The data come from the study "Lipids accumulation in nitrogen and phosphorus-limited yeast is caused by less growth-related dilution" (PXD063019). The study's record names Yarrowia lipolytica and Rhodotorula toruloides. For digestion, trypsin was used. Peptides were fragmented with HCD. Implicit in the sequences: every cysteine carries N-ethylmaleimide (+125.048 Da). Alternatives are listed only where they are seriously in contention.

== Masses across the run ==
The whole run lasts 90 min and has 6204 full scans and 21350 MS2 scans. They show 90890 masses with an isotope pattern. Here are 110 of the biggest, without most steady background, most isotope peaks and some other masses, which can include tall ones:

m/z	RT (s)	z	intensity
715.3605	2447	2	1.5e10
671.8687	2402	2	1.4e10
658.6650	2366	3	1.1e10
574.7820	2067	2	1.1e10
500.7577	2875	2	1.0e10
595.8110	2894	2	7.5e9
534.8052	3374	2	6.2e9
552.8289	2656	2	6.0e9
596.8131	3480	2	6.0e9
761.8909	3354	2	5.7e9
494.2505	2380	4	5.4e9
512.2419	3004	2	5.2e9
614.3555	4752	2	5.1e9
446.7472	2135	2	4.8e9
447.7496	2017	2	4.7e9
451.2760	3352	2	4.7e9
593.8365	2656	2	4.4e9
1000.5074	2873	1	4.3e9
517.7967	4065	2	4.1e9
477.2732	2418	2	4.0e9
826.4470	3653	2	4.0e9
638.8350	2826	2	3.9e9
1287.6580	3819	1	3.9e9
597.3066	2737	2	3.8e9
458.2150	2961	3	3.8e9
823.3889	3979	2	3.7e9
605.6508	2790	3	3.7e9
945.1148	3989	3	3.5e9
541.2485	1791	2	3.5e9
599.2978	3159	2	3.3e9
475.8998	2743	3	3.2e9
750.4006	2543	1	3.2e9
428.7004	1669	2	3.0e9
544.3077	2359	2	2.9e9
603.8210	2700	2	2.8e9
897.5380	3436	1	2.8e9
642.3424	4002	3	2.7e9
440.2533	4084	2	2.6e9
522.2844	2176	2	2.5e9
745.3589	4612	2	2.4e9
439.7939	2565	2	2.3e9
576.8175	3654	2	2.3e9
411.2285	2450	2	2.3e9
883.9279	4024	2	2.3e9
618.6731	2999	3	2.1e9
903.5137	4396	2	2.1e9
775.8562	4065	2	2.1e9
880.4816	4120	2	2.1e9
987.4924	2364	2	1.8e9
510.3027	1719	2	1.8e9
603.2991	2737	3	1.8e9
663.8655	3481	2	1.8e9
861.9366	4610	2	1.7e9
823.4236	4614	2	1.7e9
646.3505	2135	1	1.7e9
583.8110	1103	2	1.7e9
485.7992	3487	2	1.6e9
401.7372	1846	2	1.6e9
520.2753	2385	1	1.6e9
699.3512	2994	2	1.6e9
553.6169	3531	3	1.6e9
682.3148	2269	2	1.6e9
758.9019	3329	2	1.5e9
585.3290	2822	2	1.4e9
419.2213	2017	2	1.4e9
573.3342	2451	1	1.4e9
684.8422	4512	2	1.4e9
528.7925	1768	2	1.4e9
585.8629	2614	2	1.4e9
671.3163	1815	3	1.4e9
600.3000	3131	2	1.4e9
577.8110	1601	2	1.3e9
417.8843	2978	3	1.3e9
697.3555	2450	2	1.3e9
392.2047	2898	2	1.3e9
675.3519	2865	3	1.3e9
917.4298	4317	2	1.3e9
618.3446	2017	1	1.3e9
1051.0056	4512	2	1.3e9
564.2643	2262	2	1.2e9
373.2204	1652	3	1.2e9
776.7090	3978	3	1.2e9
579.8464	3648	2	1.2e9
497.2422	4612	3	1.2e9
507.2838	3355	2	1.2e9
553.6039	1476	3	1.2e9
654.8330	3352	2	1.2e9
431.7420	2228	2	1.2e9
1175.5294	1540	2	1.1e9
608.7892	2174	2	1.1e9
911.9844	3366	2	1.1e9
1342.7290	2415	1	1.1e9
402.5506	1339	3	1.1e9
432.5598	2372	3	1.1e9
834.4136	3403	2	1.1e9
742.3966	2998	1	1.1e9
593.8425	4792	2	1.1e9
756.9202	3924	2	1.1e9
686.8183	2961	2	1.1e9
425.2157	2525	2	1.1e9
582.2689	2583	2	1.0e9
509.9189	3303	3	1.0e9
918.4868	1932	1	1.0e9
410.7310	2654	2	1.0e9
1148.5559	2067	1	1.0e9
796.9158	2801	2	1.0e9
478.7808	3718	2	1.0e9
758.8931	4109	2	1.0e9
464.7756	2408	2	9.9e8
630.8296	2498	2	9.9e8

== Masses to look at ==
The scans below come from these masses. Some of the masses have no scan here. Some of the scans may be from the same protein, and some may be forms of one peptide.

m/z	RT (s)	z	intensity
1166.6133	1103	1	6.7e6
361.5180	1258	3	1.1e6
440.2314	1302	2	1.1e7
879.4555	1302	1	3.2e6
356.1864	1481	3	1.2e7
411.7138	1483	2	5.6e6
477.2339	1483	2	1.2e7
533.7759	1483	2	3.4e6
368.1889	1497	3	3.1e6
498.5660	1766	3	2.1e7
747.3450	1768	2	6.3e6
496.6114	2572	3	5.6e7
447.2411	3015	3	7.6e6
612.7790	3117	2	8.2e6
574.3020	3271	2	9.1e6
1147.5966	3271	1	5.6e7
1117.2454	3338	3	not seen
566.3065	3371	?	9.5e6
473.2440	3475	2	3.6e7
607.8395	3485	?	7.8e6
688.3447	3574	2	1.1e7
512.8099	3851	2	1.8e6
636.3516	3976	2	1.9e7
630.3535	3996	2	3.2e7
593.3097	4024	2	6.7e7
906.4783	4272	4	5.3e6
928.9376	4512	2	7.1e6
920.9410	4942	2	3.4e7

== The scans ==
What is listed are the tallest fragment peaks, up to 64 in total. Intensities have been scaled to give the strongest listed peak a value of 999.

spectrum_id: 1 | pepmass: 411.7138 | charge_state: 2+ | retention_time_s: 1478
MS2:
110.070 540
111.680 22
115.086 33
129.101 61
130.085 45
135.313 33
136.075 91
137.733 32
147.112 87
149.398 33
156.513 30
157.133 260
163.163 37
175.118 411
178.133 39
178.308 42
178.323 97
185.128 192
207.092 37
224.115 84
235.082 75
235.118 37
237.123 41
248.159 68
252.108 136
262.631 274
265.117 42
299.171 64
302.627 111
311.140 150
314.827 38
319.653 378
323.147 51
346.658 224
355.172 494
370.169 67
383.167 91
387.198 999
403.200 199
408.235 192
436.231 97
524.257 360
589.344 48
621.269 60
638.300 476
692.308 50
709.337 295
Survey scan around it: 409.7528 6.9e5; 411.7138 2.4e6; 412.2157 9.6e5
Top candidate: LANHPDR 98%
Source protein: Mitochondrial import inner membrane translocase subunit TIM14 (RHTO0S_03e01684g, A0A061ALJ9)
Ions assigned: 175.118 y1+, 387.198 y3+, 524.257 y4+, 262.631 y4++, 638.300 y5+, 319.653 y5++, 709.337 y6+, 355.172 y6++, 185.128 b2+, 299.171 b3+, 436.231 b4+, 370.169 y3-NH3+, 621.269 y5-NH3+, 311.140 y5-NH3++, 692.308 y6-NH3+, 346.658 y6-NH3++, 157.133 a2+, 408.235 a4+, 403.200 precursor-NH3++, 224.115 int(NH-CO), 235.118 int(HP), 252.108 int(NH), 323.147 int(ANH), 110.070 immonium H

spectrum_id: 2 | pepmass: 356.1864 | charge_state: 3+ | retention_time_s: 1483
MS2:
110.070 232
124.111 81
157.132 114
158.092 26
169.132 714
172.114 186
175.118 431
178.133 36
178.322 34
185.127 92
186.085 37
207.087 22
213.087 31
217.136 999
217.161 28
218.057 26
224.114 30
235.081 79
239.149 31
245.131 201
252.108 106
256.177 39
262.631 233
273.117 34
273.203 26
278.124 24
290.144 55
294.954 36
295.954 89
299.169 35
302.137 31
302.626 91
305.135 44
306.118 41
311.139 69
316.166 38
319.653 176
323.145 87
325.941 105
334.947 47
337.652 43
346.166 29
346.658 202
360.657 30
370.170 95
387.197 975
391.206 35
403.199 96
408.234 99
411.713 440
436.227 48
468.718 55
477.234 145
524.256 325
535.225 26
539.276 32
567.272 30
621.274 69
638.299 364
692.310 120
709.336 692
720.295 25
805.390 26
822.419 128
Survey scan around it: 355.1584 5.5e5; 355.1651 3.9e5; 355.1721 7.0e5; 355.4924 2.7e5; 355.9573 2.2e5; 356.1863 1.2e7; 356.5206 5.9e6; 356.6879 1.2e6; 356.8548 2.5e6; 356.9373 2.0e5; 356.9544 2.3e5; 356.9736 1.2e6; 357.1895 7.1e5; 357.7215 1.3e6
Relative to scan 1, this peptide measures about 244.12 Da heavier. The peaks in common include scan 1's y1+, y3+, y4+, y4++, y5+, y5++ and y6+. Moved by the same mass, divided by the ion's charge: that scan's y6++ to 477.234 (y8++ here).
Top candidate: IMLANHPDR 99%
Source protein: Mitochondrial import inner membrane translocase subunit TIM14 (RHTO0S_03e01684g, A0A061ALJ9)
Ions assigned: 175.118 y1+, 290.144 y2+, 387.197 y3+, 524.256 y4+, 262.631 y4++, 638.299 y5+, 319.653 y5++, 709.336 y6+, 822.419 y7+, 411.713 y7++, 477.234 y8++, 245.131 b2+, 158.092 y1-NH3+, 273.117 y2-NH3+, 370.170 y3-NH3+, 621.274 y5-NH3+, 311.139 y5-NH3++, 692.310 y6-NH3+, 346.166 y6-H2O++, 346.658 y6-NH3++, 805.390 y7-NH3+, 403.199 y7-NH3++, 468.718 y8-NH3++, 217.136 a2+, 157.132 int(LA-CO), 185.127 int(LA), 186.085 int(AN), 213.087 int(PD), 224.114 int(NH-CO), 252.108 int(NH), 299.169 int(LAN), 316.166 int(MLA), 323.145 int(ANH), 436.227 int(LANH), 110.070 immonium H

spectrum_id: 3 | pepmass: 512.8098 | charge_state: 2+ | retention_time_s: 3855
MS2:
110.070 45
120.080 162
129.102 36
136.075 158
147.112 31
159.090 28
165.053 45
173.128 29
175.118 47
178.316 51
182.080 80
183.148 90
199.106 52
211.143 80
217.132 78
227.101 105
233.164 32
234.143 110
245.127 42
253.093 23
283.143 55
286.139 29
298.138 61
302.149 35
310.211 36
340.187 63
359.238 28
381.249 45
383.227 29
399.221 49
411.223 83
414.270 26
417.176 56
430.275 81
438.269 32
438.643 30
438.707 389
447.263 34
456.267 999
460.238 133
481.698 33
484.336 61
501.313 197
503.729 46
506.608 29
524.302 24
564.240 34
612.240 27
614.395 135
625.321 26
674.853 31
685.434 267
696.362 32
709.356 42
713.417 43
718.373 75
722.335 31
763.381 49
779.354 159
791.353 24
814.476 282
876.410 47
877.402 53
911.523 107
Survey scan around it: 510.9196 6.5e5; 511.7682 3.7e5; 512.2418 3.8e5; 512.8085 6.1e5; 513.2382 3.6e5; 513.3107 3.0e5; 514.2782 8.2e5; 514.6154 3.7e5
Top candidate: LPEALAAALR 99%
Source protein: Mediator of RNA polymerase II transcription subunit 5 (FGENESH: predicted gene_3.234, A0A0K3CBB3)
Ions assigned: 175.118 y1+, 359.238 y3+, 430.275 y4+, 501.313 y5+, 614.395 y6+, 685.434 y7+, 814.476 y8+, 911.523 y9+, 456.267 y9++, 211.143 b2+, 340.187 b3+, 411.223 b4+, 524.302 b5+, 447.263 y9-H2O++, 183.148 a2+, 383.227 a4+, 199.106 int(PE-CO), 227.101 int(PE), 298.138 int(PEA)

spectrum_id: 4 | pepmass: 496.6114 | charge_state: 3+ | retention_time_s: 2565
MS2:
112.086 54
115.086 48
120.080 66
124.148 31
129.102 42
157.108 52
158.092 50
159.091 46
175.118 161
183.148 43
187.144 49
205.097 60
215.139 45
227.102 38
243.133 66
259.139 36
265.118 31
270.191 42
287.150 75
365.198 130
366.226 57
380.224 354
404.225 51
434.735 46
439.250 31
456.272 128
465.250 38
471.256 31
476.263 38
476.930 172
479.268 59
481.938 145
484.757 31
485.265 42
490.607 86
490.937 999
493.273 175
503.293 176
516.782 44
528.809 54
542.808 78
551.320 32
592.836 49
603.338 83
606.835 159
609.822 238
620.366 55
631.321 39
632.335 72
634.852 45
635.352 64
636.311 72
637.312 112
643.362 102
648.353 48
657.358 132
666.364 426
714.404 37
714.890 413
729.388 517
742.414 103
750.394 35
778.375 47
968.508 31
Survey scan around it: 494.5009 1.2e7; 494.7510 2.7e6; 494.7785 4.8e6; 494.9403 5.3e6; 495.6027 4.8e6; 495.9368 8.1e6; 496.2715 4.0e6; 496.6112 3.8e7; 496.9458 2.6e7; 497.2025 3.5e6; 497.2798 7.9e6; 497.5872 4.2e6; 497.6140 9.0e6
Top candidate: RLWFRPEVQTR 99%
Source protein: BY PROTMAP: gi|472587995|gb|EMS25491.1| mitochondrial ribosomal small-subunit protein Mrp51 [Rhodosporidium toruloides NP11] gi|647401502|emb|CDR47792.1| RHTO0S15e01926g1_1 [Rhodosporidium toruloides] (FGENESH: predicted gene_7.453, A0A0K3CHU2)
Ions assigned: 175.118 y1+, 404.225 y3+, 503.293 y4+, 632.335 y5+, 729.388 y6+, 365.198 y6++, 516.782 y8++, 609.822 y9++, 666.364 y10++, 270.191 b2+, 456.272 b3+, 603.338 b4+, 380.224 b5++, 493.273 b7++, 542.808 b8++, 606.835 b9++, 657.358 b10++, 157.108 y1-H2O+, 158.092 y1-NH3+, 259.139 y2-NH3+, 434.735 y7-NH3++, 742.414 b5-NH3+, 968.508 b7-NH3+, 484.757 b7-NH3++, 648.353 b10-H2O++, 490.607 precursor-H2O+++, 490.937 precursor-NH3+++, 227.102 int(PE), 112.086 immonium R-NH3, 120.080 immonium F, 159.091 immonium W

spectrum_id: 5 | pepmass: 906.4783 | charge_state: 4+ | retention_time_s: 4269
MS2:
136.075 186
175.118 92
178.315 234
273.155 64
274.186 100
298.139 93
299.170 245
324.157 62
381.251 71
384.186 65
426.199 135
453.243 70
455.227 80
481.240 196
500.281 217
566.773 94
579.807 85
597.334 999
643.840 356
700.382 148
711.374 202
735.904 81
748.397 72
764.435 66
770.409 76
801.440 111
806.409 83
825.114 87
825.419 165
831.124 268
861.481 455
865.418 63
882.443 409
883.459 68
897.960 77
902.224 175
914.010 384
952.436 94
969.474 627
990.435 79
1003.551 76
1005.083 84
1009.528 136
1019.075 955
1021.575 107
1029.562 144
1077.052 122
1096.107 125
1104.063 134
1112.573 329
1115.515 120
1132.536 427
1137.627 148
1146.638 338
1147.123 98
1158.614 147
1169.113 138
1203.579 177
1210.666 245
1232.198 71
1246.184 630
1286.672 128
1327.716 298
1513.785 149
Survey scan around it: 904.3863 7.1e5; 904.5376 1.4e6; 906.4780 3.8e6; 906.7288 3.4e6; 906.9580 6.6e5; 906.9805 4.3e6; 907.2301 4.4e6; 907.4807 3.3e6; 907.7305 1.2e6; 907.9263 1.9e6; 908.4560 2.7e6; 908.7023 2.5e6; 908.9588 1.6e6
Top candidate: IETHPVALPAEQLASIRPLPGTQAYSGNNPPEVR 99%
Source protein: BY PROTMAP: gi|472587995|gb|EMS25491.1| mitochondrial ribosomal small-subunit protein Mrp51 [Rhodosporidium toruloides NP11] gi|647401502|emb|CDR47792.1| RHTO0S15e01926g1_1 [Rhodosporidium toruloides] (FGENESH: predicted gene_7.453, A0A0K3CHU2)
Ions assigned: 175.118 y1+, 274.186 y2+, 500.281 y4+, 597.334 y5+, 299.170 y5++, 711.374 y6+, 825.419 y7+, 882.443 y8+, 969.474 y9+, 1132.536 y10+, 566.773 y10++, 1203.579 y11+, 1077.052 y20++, 1112.573 y21++, 1169.113 y22++, 481.240 b4+, 748.397 b7+, 861.481 b8+, 1029.562 b10+, 1158.614 b11+, 579.807 b11++, 1286.672 b12+, 643.840 b12++, 700.382 b13++, 735.904 b14++, 914.010 b17++, 1019.075 b19++, 1096.107 b21++, 1146.638 b22++, 1210.666 b23++, 1246.184 b24++, 831.124 b24+++, 1327.716 b25++, 1513.785 b29++, 1009.528 b29+++, 865.418 y8-NH3+, 1115.515 y10-NH3+, 1104.063 y21-NH3++, 770.409 b15-H2O++, 1137.627 b22-H2O++, 453.243 a4+, 902.224 precursor-NH3++++, 298.139 int(PAE), 324.157 int(PPE), 381.251 int(PVAL), 384.186 int(PGTQ), 426.199 int(PAEQ), 455.227 int(PGTQA), 136.075 immonium Y

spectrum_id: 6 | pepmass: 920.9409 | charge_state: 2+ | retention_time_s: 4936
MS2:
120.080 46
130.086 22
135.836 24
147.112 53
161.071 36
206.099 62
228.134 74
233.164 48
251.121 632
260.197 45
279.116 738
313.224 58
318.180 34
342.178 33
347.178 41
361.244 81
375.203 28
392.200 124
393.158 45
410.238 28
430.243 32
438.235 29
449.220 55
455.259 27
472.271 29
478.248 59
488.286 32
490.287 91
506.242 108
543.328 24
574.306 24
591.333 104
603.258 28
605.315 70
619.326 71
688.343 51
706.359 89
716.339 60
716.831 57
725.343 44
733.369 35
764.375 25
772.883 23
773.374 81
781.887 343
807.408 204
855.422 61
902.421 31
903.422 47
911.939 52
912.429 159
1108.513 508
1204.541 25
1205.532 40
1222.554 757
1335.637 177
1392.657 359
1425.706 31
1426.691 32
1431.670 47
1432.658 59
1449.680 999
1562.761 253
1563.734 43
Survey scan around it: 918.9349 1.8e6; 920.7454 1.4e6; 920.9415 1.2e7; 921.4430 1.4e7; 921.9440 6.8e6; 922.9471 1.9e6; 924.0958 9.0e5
Top candidate: MFIGGLNWDTTDETLK 99%
Source protein: RRM domain-containing protein (AAT19DRAFT_10588, A0A2S9ZZ51)
Ions assigned: 147.112 y1+, 260.197 y2+, 361.244 y3+, 490.287 y4+, 605.315 y5+, 706.359 y6+, 807.408 y7+, 1108.513 y9+, 1222.554 y10+, 1335.637 y11+, 1392.657 y12+, 1449.680 y13+, 725.343 y13++, 1562.761 y14+, 781.887 y14++, 855.422 y15++, 279.116 b2+, 392.200 b3+, 449.220 b4+, 506.242 b5+, 619.326 b6+, 733.369 b7+, 130.086 y1-NH3+, 472.271 y4-H2O+, 688.343 y6-H2O+, 1204.541 y10-H2O+, 1205.532 y10-NH3+, 1431.670 y13-H2O+, 1432.658 y13-NH3+, 716.831 y13-NH3++, 772.883 y14-H2O++, 773.374 y14-NH3++, 716.339 b7-NH3+, 902.421 b8-NH3+, 251.121 a2+, 478.248 a5+, 591.333 a6+, 911.939 precursor-H2O++, 912.429 precursor-NH3++, 228.134 int(LN), 318.180 int(FIG), 342.178 int(GGLN), 375.203 int(FIGG), 120.080 immonium F

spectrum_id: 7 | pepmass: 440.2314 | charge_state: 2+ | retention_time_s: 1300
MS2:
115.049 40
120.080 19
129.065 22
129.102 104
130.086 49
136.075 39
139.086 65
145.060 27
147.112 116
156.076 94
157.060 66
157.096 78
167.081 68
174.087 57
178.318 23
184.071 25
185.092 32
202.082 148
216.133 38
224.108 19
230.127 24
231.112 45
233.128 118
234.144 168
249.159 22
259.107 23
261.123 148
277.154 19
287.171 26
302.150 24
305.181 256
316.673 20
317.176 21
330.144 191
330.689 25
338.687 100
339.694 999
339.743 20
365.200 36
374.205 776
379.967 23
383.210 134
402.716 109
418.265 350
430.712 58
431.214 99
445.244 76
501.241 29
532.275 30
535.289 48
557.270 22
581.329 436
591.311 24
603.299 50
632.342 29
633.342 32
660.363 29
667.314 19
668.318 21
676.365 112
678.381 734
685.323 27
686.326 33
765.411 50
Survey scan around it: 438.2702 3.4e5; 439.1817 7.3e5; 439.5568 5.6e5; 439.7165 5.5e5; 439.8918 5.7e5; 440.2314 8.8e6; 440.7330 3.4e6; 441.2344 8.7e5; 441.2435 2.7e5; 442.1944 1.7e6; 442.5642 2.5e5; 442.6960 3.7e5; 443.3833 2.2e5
Top candidate: GGSPYIASK 99%
Source protein: Mitochondrial import inner membrane translocase subunit TIM14 (RHTO0S_03e01684g, A0A061ALJ9)
Ions assigned: 147.112 y1+, 234.144 y2+, 305.181 y3+, 418.265 y4+, 581.329 y5+, 678.381 y6+, 339.694 y6++, 765.411 y7+, 383.210 y7++, 115.049 b2+, 202.082 b3+, 129.102 y1-H2O+, 130.086 y1-NH3+, 216.133 y2-H2O+, 287.171 y3-H2O+, 330.689 y6-H2O++, 374.205 y7-H2O++, 402.716 y8-H2O++, 184.071 b3-H2O+, 557.270 b6-H2O+, 174.087 a3+, 145.060 int(GS), 157.096 int(SP-CO), 167.081 int(SP-H2O), 185.092 int(SP), 233.128 int(PY-CO), 249.159 int(YI-CO), 261.123 int(PY), 277.154 int(YI), 445.244 int(PYIA), 532.275 int(PYIAS), 136.075 immonium Y

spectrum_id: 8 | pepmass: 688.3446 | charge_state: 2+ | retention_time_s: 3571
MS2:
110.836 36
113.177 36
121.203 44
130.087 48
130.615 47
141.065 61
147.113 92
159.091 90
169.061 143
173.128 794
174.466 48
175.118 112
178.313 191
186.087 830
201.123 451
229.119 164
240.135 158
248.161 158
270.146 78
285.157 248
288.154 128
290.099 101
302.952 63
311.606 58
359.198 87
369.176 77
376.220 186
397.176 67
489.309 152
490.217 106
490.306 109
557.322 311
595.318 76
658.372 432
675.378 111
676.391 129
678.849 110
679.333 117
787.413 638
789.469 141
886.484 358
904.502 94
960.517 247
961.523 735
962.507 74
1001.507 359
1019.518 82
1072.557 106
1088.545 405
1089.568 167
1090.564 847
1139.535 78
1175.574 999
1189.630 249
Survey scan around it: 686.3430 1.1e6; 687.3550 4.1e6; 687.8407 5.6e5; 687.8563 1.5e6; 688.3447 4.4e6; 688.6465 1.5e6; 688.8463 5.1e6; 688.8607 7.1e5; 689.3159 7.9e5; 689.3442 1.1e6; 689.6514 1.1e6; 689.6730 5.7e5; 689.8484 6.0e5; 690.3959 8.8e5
Top candidate: SLSSDVETPWVR 99%
Source protein: WD repeat protein YBl104C-like protein (Rt10032_c15g5433, A0A511KNH1)
Ions assigned: 175.118 y1+, 557.322 y4+, 658.372 y5+, 787.413 y6+, 886.484 y7+, 1001.507 y8+, 1088.545 y9+, 1175.574 y10+, 201.123 b2+, 288.154 b3+, 490.217 b5+, 270.146 b3-H2O+, 173.128 a2+, 679.333 precursor-H2O++, 229.119 int(VE), 290.099 int(SSD), 159.091 immonium W
Apparently also in the isolation window: ANVEGDLWLQTK [z=2] - 147.113 y1+, 186.087 b2+, 248.161 y2+, 285.157 b3+, 376.220 y3+, 960.517 y8+, 1089.568 y9+

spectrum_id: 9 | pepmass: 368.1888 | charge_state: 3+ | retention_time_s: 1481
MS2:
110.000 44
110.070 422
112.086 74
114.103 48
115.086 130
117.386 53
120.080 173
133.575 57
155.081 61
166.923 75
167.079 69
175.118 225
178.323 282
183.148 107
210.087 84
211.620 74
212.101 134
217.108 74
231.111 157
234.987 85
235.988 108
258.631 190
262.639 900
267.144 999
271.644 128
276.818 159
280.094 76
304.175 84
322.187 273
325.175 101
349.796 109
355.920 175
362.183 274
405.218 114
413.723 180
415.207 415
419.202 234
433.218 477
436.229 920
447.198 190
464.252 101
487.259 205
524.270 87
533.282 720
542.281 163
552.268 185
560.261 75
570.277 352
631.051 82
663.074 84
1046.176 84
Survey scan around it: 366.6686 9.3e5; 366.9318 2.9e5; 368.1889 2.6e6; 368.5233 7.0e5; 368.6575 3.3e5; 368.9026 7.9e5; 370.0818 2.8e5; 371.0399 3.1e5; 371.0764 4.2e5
Top candidate: EFRHPNFR 99%
Source protein: Two-component response regulator (Rt10032_c16g5746, A0A511KMX2)
Ions assigned: 175.118 y1+, 322.187 y2+, 436.229 y3+, 533.282 y4+, 267.144 y4++, 413.723 y6++, 487.259 y7++, 325.175 y7+++, 433.218 b3+, 570.277 b4+, 304.175 y2-H2O+, 419.202 y3-NH3+, 258.631 y4-NH3++, 415.207 b3-H2O+, 552.268 b4-H2O+, 542.281 a4+, 362.183 precursor-H2O+++, 212.101 int(PN), 110.070 immonium H, 112.086 immonium R-NH3, 120.080 immonium F

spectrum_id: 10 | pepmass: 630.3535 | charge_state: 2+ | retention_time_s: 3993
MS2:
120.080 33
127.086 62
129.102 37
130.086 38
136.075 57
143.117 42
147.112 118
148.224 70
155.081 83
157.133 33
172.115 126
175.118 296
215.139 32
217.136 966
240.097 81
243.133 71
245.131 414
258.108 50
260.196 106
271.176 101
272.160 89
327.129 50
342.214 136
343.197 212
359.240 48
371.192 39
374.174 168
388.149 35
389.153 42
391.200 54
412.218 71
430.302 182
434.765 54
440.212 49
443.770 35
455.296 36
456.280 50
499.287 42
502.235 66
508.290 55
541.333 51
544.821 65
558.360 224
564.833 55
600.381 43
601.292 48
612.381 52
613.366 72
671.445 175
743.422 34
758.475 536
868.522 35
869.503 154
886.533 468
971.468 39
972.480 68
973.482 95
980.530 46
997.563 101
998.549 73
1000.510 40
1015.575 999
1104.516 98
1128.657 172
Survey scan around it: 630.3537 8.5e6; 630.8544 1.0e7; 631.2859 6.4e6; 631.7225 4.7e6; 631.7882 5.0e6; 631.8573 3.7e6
Top candidate: MLEQSIQGLIK 99%
Source protein: AP-3 complex subunit delta (AAT19DRAFT_15799, A0A2T0A532)
Ions assigned: 147.112 y1+, 260.196 y2+, 430.302 y4+, 558.360 y5+, 671.445 y6+, 758.475 y7+, 886.533 y8+, 443.770 y8++, 1015.575 y9+, 508.290 y9++, 1128.657 y10+, 564.833 y10++, 245.131 b2+, 374.174 b3+, 502.235 b4+, 1000.510 b9+, 129.102 y1-H2O+, 130.086 y1-NH3+, 541.333 y5-NH3+, 868.522 y8-H2O+, 869.503 y8-NH3+, 434.765 y8-H2O++, 997.563 y9-H2O+, 998.549 y9-NH3+, 499.287 y9-H2O++, 217.136 a2+, 215.139 int(LE-CO), 240.097 int(EQ-H2O), 243.133 int(LE), 258.108 int(EQ), 371.192 int(LEQ)

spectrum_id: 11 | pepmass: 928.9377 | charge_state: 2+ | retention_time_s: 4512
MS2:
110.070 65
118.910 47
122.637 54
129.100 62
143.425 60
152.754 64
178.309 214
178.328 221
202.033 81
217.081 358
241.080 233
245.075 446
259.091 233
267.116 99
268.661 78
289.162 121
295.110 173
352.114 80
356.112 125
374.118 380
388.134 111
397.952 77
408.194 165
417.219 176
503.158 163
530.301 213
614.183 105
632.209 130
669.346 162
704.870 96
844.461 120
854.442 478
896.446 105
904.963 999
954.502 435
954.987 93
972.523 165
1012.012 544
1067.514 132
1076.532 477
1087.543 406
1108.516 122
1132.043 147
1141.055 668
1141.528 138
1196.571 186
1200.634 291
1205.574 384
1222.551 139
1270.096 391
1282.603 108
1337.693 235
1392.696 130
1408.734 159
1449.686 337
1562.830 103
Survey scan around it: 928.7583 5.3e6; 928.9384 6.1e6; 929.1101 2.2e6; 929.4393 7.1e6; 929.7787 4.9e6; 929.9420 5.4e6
Compared with scan 6, this peptide measures about 15.99 Da heavier. Recurring here: scan 6's y9+, y10+ and y13+. Shifted by that mass: that scan's b2+ to 295.110, b3+ to 408.194.
Top candidate: M[Oxidation]FIGGLNWDTTDETLK 90%
Source protein: RRM domain-containing protein (AAT19DRAFT_10588, A0A2S9ZZ51)
Ions assigned: 1108.516 y9+, 1222.551 y10+, 1449.686 y13+, 295.110 b2+, 408.194 b3+, 267.116 a2+

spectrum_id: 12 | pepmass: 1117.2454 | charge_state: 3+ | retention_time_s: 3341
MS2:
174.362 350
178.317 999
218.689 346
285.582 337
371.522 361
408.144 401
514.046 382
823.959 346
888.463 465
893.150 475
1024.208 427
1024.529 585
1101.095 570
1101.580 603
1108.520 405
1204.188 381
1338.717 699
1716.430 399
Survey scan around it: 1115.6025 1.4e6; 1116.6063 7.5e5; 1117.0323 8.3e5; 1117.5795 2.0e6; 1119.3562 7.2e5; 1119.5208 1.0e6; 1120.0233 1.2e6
Top candidate: no peptide assigned

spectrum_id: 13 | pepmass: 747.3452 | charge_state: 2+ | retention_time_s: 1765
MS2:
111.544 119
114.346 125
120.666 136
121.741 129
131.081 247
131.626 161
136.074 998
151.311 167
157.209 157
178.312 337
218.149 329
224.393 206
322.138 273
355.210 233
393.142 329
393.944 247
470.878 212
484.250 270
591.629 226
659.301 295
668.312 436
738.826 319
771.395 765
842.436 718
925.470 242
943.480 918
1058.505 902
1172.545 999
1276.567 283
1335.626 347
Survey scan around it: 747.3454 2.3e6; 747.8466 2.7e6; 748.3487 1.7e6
Top candidate: SAYNDTASSLEHAK 99%
Source protein: RHTO0S15e00320g1_1 (RHTO0S_15e00320g, A0A061BE73)
Ions assigned: 218.149 y2+, 355.210 y3+, 484.250 y4+, 771.395 y7+, 842.436 y8+, 943.480 y9+, 1058.505 y10+, 1172.545 y11+, 1335.626 y12+, 668.312 y12++, 322.138 b3+, 925.470 y9-H2O+, 659.301 y12-H2O++, 131.081 a2+, 738.826 precursor-NH3++, 393.142 int(YND), 136.074 immonium Y

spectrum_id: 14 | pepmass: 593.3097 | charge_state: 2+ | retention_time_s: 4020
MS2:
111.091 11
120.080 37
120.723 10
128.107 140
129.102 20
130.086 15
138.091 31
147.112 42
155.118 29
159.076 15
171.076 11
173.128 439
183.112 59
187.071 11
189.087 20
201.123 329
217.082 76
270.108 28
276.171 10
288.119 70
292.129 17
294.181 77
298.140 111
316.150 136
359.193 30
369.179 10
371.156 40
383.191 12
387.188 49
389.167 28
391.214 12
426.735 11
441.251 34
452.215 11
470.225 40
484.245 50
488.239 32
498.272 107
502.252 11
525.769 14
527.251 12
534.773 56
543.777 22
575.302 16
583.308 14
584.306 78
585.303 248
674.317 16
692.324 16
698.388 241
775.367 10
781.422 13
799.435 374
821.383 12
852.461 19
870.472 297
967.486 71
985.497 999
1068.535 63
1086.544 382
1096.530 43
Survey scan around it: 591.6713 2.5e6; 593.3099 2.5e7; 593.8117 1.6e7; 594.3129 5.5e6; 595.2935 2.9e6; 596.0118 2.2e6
Top candidate: VTDATLSGFFK 99%
Source protein: Replication factor C subunit 1 (AAT19DRAFT_14680, A0A2T0A8I2)
Ions assigned: 147.112 y1+, 294.181 y2+, 441.251 y3+, 498.272 y4+, 585.303 y5+, 698.388 y6+, 799.435 y7+, 870.472 y8+, 985.497 y9+, 1086.544 y10+, 543.777 y10++, 201.123 b2+, 316.150 b3+, 387.188 b4+, 488.239 b5+, 129.102 y1-H2O+, 130.086 y1-NH3+, 276.171 y2-H2O+, 781.422 y7-H2O+, 391.214 y7-H2O++, 852.461 y8-H2O+, 426.735 y8-H2O++, 967.486 y9-H2O+, 484.245 y9-H2O++, 1068.535 y10-H2O+, 534.773 y10-H2O++, 183.112 b2-H2O+, 298.140 b3-H2O+, 369.179 b4-H2O+, 470.225 b5-H2O+, 583.308 b6-H2O+, 173.128 a2+, 359.193 a4+, 584.306 precursor-H2O++, 159.076 int(DA-CO), 187.071 int(DA), 189.087 int(TD-CO), 217.082 int(TD), 270.108 int(TDA-H2O), 288.119 int(TDA), 292.129 int(SGF), 389.167 int(TDAT), 120.080 immonium F

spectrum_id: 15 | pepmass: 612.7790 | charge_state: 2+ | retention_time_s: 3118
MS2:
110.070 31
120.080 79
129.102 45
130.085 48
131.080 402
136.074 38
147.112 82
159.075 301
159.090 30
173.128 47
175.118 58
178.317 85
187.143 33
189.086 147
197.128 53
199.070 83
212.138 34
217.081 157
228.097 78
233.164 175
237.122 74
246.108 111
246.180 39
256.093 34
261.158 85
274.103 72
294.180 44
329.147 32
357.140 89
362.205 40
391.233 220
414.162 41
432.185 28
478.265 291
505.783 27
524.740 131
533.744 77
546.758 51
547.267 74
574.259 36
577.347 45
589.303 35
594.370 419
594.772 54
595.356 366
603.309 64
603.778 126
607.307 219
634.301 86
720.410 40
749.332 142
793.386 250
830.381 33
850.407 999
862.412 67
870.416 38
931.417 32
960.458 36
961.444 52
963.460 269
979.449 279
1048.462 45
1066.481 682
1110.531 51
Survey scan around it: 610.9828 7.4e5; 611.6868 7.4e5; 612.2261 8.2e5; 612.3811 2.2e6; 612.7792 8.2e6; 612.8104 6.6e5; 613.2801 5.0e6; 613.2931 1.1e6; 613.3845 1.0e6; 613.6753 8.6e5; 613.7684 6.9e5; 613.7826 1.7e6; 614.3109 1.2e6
Top candidate: SASEGWESPFK 99%
Source protein: RHTO0S01e08966g1_1 (RHTO0S_01e08966g, A0A061AEA9)
Ions assigned: 147.112 y1+, 294.180 y2+, 391.233 y3+, 478.265 y4+, 607.307 y5+, 793.386 y6+, 850.407 y7+, 979.449 y8+, 1066.481 y9+, 533.744 y9++, 159.075 b2+, 246.108 b3+, 129.102 y1-H2O+, 130.085 y1-NH3+, 961.444 y8-H2O+, 1048.462 y9-H2O+, 524.740 y9-H2O++, 228.097 b3-H2O+, 357.140 b4-H2O+, 414.162 b5-H2O+, 131.080 a2+, 603.778 precursor-H2O++, 189.086 int(SE-CO), 199.070 int(SE-H2O), 217.081 int(SE), 256.093 int(SEG-H2O), 274.103 int(SEG), 120.080 immonium F, 159.090 immonium W

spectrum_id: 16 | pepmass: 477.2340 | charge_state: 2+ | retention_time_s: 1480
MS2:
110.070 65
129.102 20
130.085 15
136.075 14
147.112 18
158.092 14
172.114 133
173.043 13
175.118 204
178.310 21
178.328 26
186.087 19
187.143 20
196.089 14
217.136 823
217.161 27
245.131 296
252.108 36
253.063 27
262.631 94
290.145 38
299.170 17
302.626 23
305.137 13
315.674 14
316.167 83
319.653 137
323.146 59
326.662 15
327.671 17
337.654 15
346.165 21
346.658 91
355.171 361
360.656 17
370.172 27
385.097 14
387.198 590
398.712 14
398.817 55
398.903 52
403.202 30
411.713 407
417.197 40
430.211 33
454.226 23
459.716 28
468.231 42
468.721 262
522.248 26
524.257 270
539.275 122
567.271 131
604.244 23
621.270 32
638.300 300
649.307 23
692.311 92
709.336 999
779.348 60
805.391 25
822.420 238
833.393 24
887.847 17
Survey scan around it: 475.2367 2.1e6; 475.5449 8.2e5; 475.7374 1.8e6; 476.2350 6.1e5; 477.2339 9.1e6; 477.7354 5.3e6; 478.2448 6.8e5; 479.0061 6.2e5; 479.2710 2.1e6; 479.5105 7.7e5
Relative to scan 2, the neutral mass is about 113.08 Da lighter. Recurring here: scan 2's y3+, y4+, y4++, y5+, y5++, y6+, y7+ and y7++.
Top candidate: MLANHPDR 99%
Source protein: Mitochondrial import inner membrane translocase subunit TIM14 (RHTO0S_03e01684g, A0A061ALJ9)
Ions assigned: 175.118 y1+, 290.145 y2+, 387.198 y3+, 524.257 y4+, 262.631 y4++, 638.300 y5+, 319.653 y5++, 709.336 y6+, 355.171 y6++, 822.420 y7+, 411.713 y7++, 245.131 b2+, 316.167 b3+, 430.211 b4+, 567.271 b5+, 779.348 b7+, 158.092 y1-NH3+, 370.172 y3-NH3+, 621.270 y5-NH3+, 692.311 y6-NH3+, 346.165 y6-H2O++, 346.658 y6-NH3++, 805.391 y7-NH3+, 403.202 y7-NH3++, 217.136 a2+, 539.275 a5+, 468.231 precursor-H2O++, 468.721 precursor-NH3++, 186.087 int(AN), 252.108 int(NH), 299.170 int(LAN), 323.146 int(ANH), 110.070 immonium H

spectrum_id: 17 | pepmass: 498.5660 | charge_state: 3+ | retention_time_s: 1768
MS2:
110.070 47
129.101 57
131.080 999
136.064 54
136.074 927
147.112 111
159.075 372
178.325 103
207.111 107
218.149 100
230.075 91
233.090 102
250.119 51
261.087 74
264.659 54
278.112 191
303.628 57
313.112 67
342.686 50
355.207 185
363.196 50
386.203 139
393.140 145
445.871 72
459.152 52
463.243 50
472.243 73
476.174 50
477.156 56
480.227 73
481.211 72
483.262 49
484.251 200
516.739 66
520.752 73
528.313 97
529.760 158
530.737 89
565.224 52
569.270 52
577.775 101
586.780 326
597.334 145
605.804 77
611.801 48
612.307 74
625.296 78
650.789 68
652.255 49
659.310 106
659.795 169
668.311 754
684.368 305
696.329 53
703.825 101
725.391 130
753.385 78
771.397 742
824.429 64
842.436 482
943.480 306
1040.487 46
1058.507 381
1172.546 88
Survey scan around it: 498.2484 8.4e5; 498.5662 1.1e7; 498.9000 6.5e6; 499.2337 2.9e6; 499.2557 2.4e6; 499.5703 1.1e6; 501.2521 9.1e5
The same neutral mass as scan 13, at another charge and at about the same time. Recurring here: that scan's y3+, y4+, y7+, y8+, y9+, y10+, y11+ and y12++.
Top candidate: SAYNDTASSLEHAK 99%
Source protein: RHTO0S15e00320g1_1 (RHTO0S_15e00320g, A0A061BE73)
Ions assigned: 147.112 y1+, 218.149 y2+, 355.207 y3+, 484.251 y4+, 597.334 y5+, 684.368 y6+, 342.686 y6++, 771.397 y7+, 386.203 y7++, 842.436 y8+, 943.480 y9+, 472.243 y9++, 1058.507 y10+, 529.760 y10++, 1172.546 y11+, 586.780 y11++, 668.311 y12++, 703.825 y13++, 159.075 b2+, 652.255 b6+, 129.101 y1-H2O+, 753.385 y7-H2O+, 824.429 y8-H2O+, 463.243 y9-H2O++, 1040.487 y10-H2O+, 520.752 y10-H2O++, 577.775 y11-H2O++, 659.310 y12-H2O++, 659.795 y12-NH3++, 131.080 a2+, 230.075 int(ND), 250.119 int(YN-CO), 278.112 int(YN), 393.140 int(YND), 110.070 immonium H, 136.074 immonium Y

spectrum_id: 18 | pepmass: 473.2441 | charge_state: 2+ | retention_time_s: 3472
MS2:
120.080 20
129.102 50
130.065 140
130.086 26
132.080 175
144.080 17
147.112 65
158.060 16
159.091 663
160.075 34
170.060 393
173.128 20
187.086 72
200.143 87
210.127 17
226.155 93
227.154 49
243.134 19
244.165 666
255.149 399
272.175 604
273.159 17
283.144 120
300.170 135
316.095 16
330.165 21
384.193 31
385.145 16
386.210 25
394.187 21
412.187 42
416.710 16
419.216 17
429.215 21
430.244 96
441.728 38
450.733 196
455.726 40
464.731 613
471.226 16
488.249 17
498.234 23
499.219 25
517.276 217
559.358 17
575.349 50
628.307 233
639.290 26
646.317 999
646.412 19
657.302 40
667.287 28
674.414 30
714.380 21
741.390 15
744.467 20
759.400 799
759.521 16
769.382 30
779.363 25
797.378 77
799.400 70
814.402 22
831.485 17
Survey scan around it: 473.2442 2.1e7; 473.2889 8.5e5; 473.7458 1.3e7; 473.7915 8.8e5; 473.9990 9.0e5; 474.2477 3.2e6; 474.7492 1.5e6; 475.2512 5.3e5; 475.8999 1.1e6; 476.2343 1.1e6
Top candidate: WLESWPK 99%
Source protein: Replication factor C subunit 1 (AAT19DRAFT_14680, A0A2T0A8I2)
Ions assigned: 147.112 y1+, 244.165 y2+, 430.244 y3+, 517.276 y4+, 646.317 y5+, 759.400 y6+, 300.170 b2+, 429.215 b3+, 129.102 y1-H2O+, 130.086 y1-NH3+, 226.155 y2-H2O+, 628.307 y5-H2O+, 741.390 y6-H2O+, 498.234 b4-H2O+, 272.175 a2+, 464.731 precursor-NH3++, 243.134 int(LE), 330.165 int(LES), 159.091 immonium W

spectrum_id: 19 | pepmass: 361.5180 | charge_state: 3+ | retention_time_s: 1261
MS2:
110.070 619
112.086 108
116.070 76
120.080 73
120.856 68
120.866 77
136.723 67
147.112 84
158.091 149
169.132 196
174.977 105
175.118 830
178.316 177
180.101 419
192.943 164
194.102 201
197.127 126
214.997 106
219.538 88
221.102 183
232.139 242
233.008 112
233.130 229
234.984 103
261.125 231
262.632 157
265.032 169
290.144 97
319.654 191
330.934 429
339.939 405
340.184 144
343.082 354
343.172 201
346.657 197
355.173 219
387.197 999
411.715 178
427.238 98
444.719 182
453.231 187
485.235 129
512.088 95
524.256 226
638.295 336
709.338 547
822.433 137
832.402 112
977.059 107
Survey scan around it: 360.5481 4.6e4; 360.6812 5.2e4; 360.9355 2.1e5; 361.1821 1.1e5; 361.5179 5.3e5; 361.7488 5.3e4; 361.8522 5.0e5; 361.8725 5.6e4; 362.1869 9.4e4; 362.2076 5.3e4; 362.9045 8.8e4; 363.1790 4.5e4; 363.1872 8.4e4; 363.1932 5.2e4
Against scan 2, the neutral mass is about 15.99 Da heavier. Shared peaks include scan 2's y3+, y4+, y4++, y5+, y5++, y6+, y7+ and y7++. Moved by the same mass, divided by the ion's charge: scan 2's b2+ to 261.125, y8++ to 485.235.
Top candidate: IM[Oxidation]LANHPDR 99%
Source protein: Mitochondrial import inner membrane translocase subunit TIM14 (RHTO0S_03e01684g, A0A061ALJ9)
Ions assigned: 175.118 y1+, 290.144 y2+, 387.197 y3+, 194.102 y3++, 524.256 y4+, 262.632 y4++, 638.295 y5+, 319.654 y5++, 709.338 y6+, 355.173 y6++, 822.433 y7+, 411.715 y7++, 485.235 y8++, 261.125 b2+, 158.091 y1-NH3+, 346.657 y6-NH3++, 453.231 y8-CH4SO++, 197.127 b2-CH4SO+, 427.238 b4-H2O+, 233.130 a2+, 340.184 precursor-CH4SO+++, 110.070 immonium H, 112.086 immonium R-NH3

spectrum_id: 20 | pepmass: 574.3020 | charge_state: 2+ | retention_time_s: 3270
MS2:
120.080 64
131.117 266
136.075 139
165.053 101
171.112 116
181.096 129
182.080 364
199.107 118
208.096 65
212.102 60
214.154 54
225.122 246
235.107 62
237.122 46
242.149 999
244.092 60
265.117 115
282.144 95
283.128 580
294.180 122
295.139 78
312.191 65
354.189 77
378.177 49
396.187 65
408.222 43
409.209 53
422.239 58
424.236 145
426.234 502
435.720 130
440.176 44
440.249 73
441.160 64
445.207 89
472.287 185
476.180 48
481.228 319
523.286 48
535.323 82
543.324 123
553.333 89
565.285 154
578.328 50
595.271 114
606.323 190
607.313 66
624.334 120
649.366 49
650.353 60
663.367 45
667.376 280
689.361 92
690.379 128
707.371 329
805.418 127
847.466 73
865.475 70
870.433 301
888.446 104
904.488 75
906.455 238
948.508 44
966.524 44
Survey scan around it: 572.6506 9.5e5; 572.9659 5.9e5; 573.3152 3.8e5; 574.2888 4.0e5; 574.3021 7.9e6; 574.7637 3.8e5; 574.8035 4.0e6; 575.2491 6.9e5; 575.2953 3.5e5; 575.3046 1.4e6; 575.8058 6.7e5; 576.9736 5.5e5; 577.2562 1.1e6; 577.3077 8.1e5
Top candidate: IQPTINPTTY 99%
Source protein: BY PROTMAP: gi|472587995|gb|EMS25491.1| mitochondrial ribosomal small-subunit protein Mrp51 [Rhodosporidium toruloides NP11] gi|647401502|emb|CDR47792.1| RHTO0S15e01926g1_1 [Rhodosporidium toruloides] (FGENESH: predicted gene_7.453, A0A0K3CHU2)
Ions assigned: 182.080 y1+, 283.128 y2+, 481.228 y4+, 595.271 y5+, 906.455 y8+, 242.149 b2+, 440.249 b4+, 553.333 b5+, 667.376 b6+, 865.475 b8+, 966.524 b9+, 265.117 y2-H2O+, 888.446 y8-H2O+, 225.122 b2-NH3+, 422.239 b4-H2O+, 535.323 b5-H2O+, 649.366 b6-H2O+, 650.353 b6-NH3+, 847.466 b8-H2O+, 948.508 b9-H2O+, 214.154 a2+, 171.112 int(PT-CO), 181.096 int(PT-H2O), 199.107 int(PT), 212.102 int(NP), 294.180 int(PTI-H2O), 312.191 int(PTI), 426.234 int(PTIN), 523.286 int(PTINP), 624.334 int(PTINPT), 136.075 immonium Y

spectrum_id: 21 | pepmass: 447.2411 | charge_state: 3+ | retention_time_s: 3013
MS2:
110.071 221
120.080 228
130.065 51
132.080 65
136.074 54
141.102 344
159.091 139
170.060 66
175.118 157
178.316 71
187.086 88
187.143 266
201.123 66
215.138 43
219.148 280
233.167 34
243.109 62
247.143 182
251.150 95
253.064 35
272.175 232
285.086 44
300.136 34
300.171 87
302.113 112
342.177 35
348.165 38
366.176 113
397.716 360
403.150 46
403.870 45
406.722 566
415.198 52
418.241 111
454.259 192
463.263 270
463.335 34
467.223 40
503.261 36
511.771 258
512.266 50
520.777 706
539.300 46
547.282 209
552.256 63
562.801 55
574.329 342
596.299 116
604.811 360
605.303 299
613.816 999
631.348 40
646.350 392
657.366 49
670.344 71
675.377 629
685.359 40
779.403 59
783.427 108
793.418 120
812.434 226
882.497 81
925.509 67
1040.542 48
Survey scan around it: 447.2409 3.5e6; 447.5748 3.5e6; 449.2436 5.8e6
Top candidate: LWDLHTGQTIR 85%; else LWDIHTGQTIR 10%
The sequence fits with Ile and with Leu.
Source protein: RHTO0S01e08966g1_1 (RHTO0S_01e08966g, A0A061AEA9)
Ions assigned, taking the likeliest candidate: 175.118 y1+, 574.329 y5+, 675.377 y6+, 812.434 y7+, 406.722 y7++, 463.263 y8++, 1040.542 y9+, 520.777 y9++, 613.816 y10++, 300.171 b2+, 415.198 b3+, 657.366 y6-H2O+, 397.716 y7-H2O++, 454.259 y8-H2O++, 511.771 y9-H2O++, 512.266 y9-NH3++, 604.811 y10-H2O++, 605.303 y10-NH3++, 272.175 a2+, 187.143 int(TI-CO), 215.138 int(TI), 251.150 int(LH), 302.113 int(WD), 366.176 int(DLH), 467.223 int(DLHT), 552.256 int(WDLH), 110.071 immonium H, 159.091 immonium W

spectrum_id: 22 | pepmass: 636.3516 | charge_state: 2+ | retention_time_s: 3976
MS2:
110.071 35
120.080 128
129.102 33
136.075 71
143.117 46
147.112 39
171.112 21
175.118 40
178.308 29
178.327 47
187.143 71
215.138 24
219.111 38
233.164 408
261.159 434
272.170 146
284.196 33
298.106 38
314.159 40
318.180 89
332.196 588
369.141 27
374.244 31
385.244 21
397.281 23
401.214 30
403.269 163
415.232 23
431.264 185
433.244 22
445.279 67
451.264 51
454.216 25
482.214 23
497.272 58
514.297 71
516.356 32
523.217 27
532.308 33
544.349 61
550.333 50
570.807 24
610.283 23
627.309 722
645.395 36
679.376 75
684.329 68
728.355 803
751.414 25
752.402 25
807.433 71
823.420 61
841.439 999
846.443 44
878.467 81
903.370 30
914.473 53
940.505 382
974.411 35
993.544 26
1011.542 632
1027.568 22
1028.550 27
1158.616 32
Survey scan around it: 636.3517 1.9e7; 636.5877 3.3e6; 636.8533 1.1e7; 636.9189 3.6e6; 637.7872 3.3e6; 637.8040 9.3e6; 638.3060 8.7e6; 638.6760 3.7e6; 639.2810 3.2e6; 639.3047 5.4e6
Top candidate: LFAVLTPEEPR 99%
Source protein: AP-3 complex subunit delta (AAT19DRAFT_15799, A0A2T0A532)
Ions assigned: 175.118 y1+, 272.170 y2+, 401.214 y3+, 627.309 y5+, 314.159 y5++, 728.355 y6+, 841.439 y7+, 940.505 y8+, 1011.542 y9+, 1158.616 y10+, 261.159 b2+, 332.196 b3+, 431.264 b4+, 544.349 b5+, 645.395 b6+, 610.283 y5-NH3+, 823.420 y7-H2O+, 993.544 y9-H2O+, 497.272 y9-H2O++, 570.807 y10-H2O++, 233.164 a2+, 403.269 a4+, 516.356 a5+, 143.117 int(AV-CO), 171.112 int(AV), 187.143 int(LT-CO), 215.138 int(LT), 219.111 int(FA), 284.196 int(AVL), 318.180 int(FAV), 385.244 int(AVLT), 120.080 immonium F

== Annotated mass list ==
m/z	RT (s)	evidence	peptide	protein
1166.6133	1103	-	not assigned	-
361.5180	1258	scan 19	IM[Oxidation]LANHPDR	Mitochondrial import inner membrane translocase subunit TIM14 (A0A061ALJ9)
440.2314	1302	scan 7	GGSPYIASK	Mitochondrial import inner membrane translocase subunit TIM14 (A0A061ALJ9)
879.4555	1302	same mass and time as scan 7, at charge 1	GGSPYIASK	Mitochondrial import inner membrane translocase subunit TIM14 (A0A061ALJ9)
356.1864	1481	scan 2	IMLANHPDR	Mitochondrial import inner membrane translocase subunit TIM14 (A0A061ALJ9)
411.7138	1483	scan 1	LANHPDR	Mitochondrial import inner membrane translocase subunit TIM14 (A0A061ALJ9)
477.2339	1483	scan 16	MLANHPDR	Mitochondrial import inner membrane translocase subunit TIM14 (A0A061ALJ9)
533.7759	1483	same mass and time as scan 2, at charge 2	IMLANHPDR	Mitochondrial import inner membrane translocase subunit TIM14 (A0A061ALJ9)
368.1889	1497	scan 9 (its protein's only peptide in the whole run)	EFRHPNFR	Two-component response regulator (A0A511KMX2) (rests on one peptide)
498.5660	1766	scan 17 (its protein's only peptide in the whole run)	SAYNDTASSLEHAK	RHTO0S15e00320g1_1 (A0A061BE73) (rests on one peptide)
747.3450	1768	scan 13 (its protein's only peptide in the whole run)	SAYNDTASSLEHAK	RHTO0S15e00320g1_1 (A0A061BE73) (rests on one peptide)
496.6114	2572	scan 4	RLWFRPEVQTR	BY PROTMAP: gi|472587995|gb|EMS25491.1| mitochondrial ribosomal small-subunit protein Mrp51 [Rhodosporidium toruloides NP11] gi|647401502|emb|CDR47792.1| RHTO0S15e01926g1_1 [Rhodosporidium toruloides] (A0A0K3CHU2)
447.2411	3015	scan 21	LWDLHTGQTIR	RHTO0S01e08966g1_1 (A0A061AEA9)
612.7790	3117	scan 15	SASEGWESPFK	RHTO0S01e08966g1_1 (A0A061AEA9)
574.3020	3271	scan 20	IQPTINPTTY	BY PROTMAP: gi|472587995|gb|EMS25491.1| mitochondrial ribosomal small-subunit protein Mrp51 [Rhodosporidium toruloides NP11] gi|647401502|emb|CDR47792.1| RHTO0S15e01926g1_1 [Rhodosporidium toruloides] (A0A0K3CHU2)
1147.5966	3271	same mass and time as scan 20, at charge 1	IQPTINPTTY	BY PROTMAP: gi|472587995|gb|EMS25491.1| mitochondrial ribosomal small-subunit protein Mrp51 [Rhodosporidium toruloides NP11] gi|647401502|emb|CDR47792.1| RHTO0S15e01926g1_1 [Rhodosporidium toruloides] (A0A0K3CHU2)
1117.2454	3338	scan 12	not assigned	-
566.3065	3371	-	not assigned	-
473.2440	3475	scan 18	WLESWPK	Replication factor C subunit 1 (A0A2T0A8I2)
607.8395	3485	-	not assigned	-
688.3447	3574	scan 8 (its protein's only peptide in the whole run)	SLSSDVETPWVR	WD repeat protein YBl104C-like protein (A0A511KNH1) (rests on one peptide)
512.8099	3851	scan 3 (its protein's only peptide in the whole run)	LPEALAAALR	Mediator of RNA polymerase II transcription subunit 5 (A0A0K3CBB3) (rests on one peptide)
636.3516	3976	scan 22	LFAVLTPEEPR	AP-3 complex subunit delta (A0A2T0A532)
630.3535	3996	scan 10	MLEQSIQGLIK	AP-3 complex subunit delta (A0A2T0A532)
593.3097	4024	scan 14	VTDATLSGFFK	Replication factor C subunit 1 (A0A2T0A8I2)
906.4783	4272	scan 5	IETHPVALPAEQLASIRPLPGTQAYSGNNPPEVR	BY PROTMAP: gi|472587995|gb|EMS25491.1| mitochondrial ribosomal small-subunit protein Mrp51 [Rhodosporidium toruloides NP11] gi|647401502|emb|CDR47792.1| RHTO0S15e01926g1_1 [Rhodosporidium toruloides] (A0A0K3CHU2)
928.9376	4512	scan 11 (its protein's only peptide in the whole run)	M[Oxidation]FIGGLNWDTTDETLK	RRM domain-containing protein (A0A2S9ZZ51) (rests on one peptide)
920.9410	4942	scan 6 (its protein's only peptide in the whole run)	MFIGGLNWDTTDETLK	RRM domain-containing protein (A0A2S9ZZ51) (rests on one peptide)

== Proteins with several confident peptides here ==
- Scans 1, 2, 7, 16 and 19: 4 peptides of Mitochondrial import inner membrane translocase subunit TIM14 (RHTO0S_03e01684g, A0A061ALJ9). These scans cover residues 87-104 of its 118 residues.
- Scans 4, 5 and 20: 3 peptides of BY PROTMAP: gi|472587995|gb|EMS25491.1| mitochondrial ribosomal small-subunit protein Mrp51 [Rhodosporidium toruloides NP11] gi|647401502|emb|CDR47792.1| RHTO0S15e01926g1_1 [Rhodosporidium toruloides] (FGENESH: predicted gene_7.453, A0A0K3CHU2). These scans cover residues 118-128, 402-411 and 445-478 of its 593 residues.
- Scans 10 and 22: 2 peptides of AP-3 complex subunit delta (AAT19DRAFT_15799, A0A2T0A532). These scans cover residues 1-11 and 255-265 of its 924 residues.
- Scans 14 and 18: 2 peptides of Replication factor C subunit 1 (AAT19DRAFT_14680, A0A2T0A8I2). These scans cover residues 330-336 and 403-413 of its 944 residues.
- Scans 15 and 21: 2 peptides of RHTO0S01e08966g1_1 (RHTO0S_01e08966g, A0A061AEA9). These scans cover residues 192-202 and 719-729 of its 856 residues.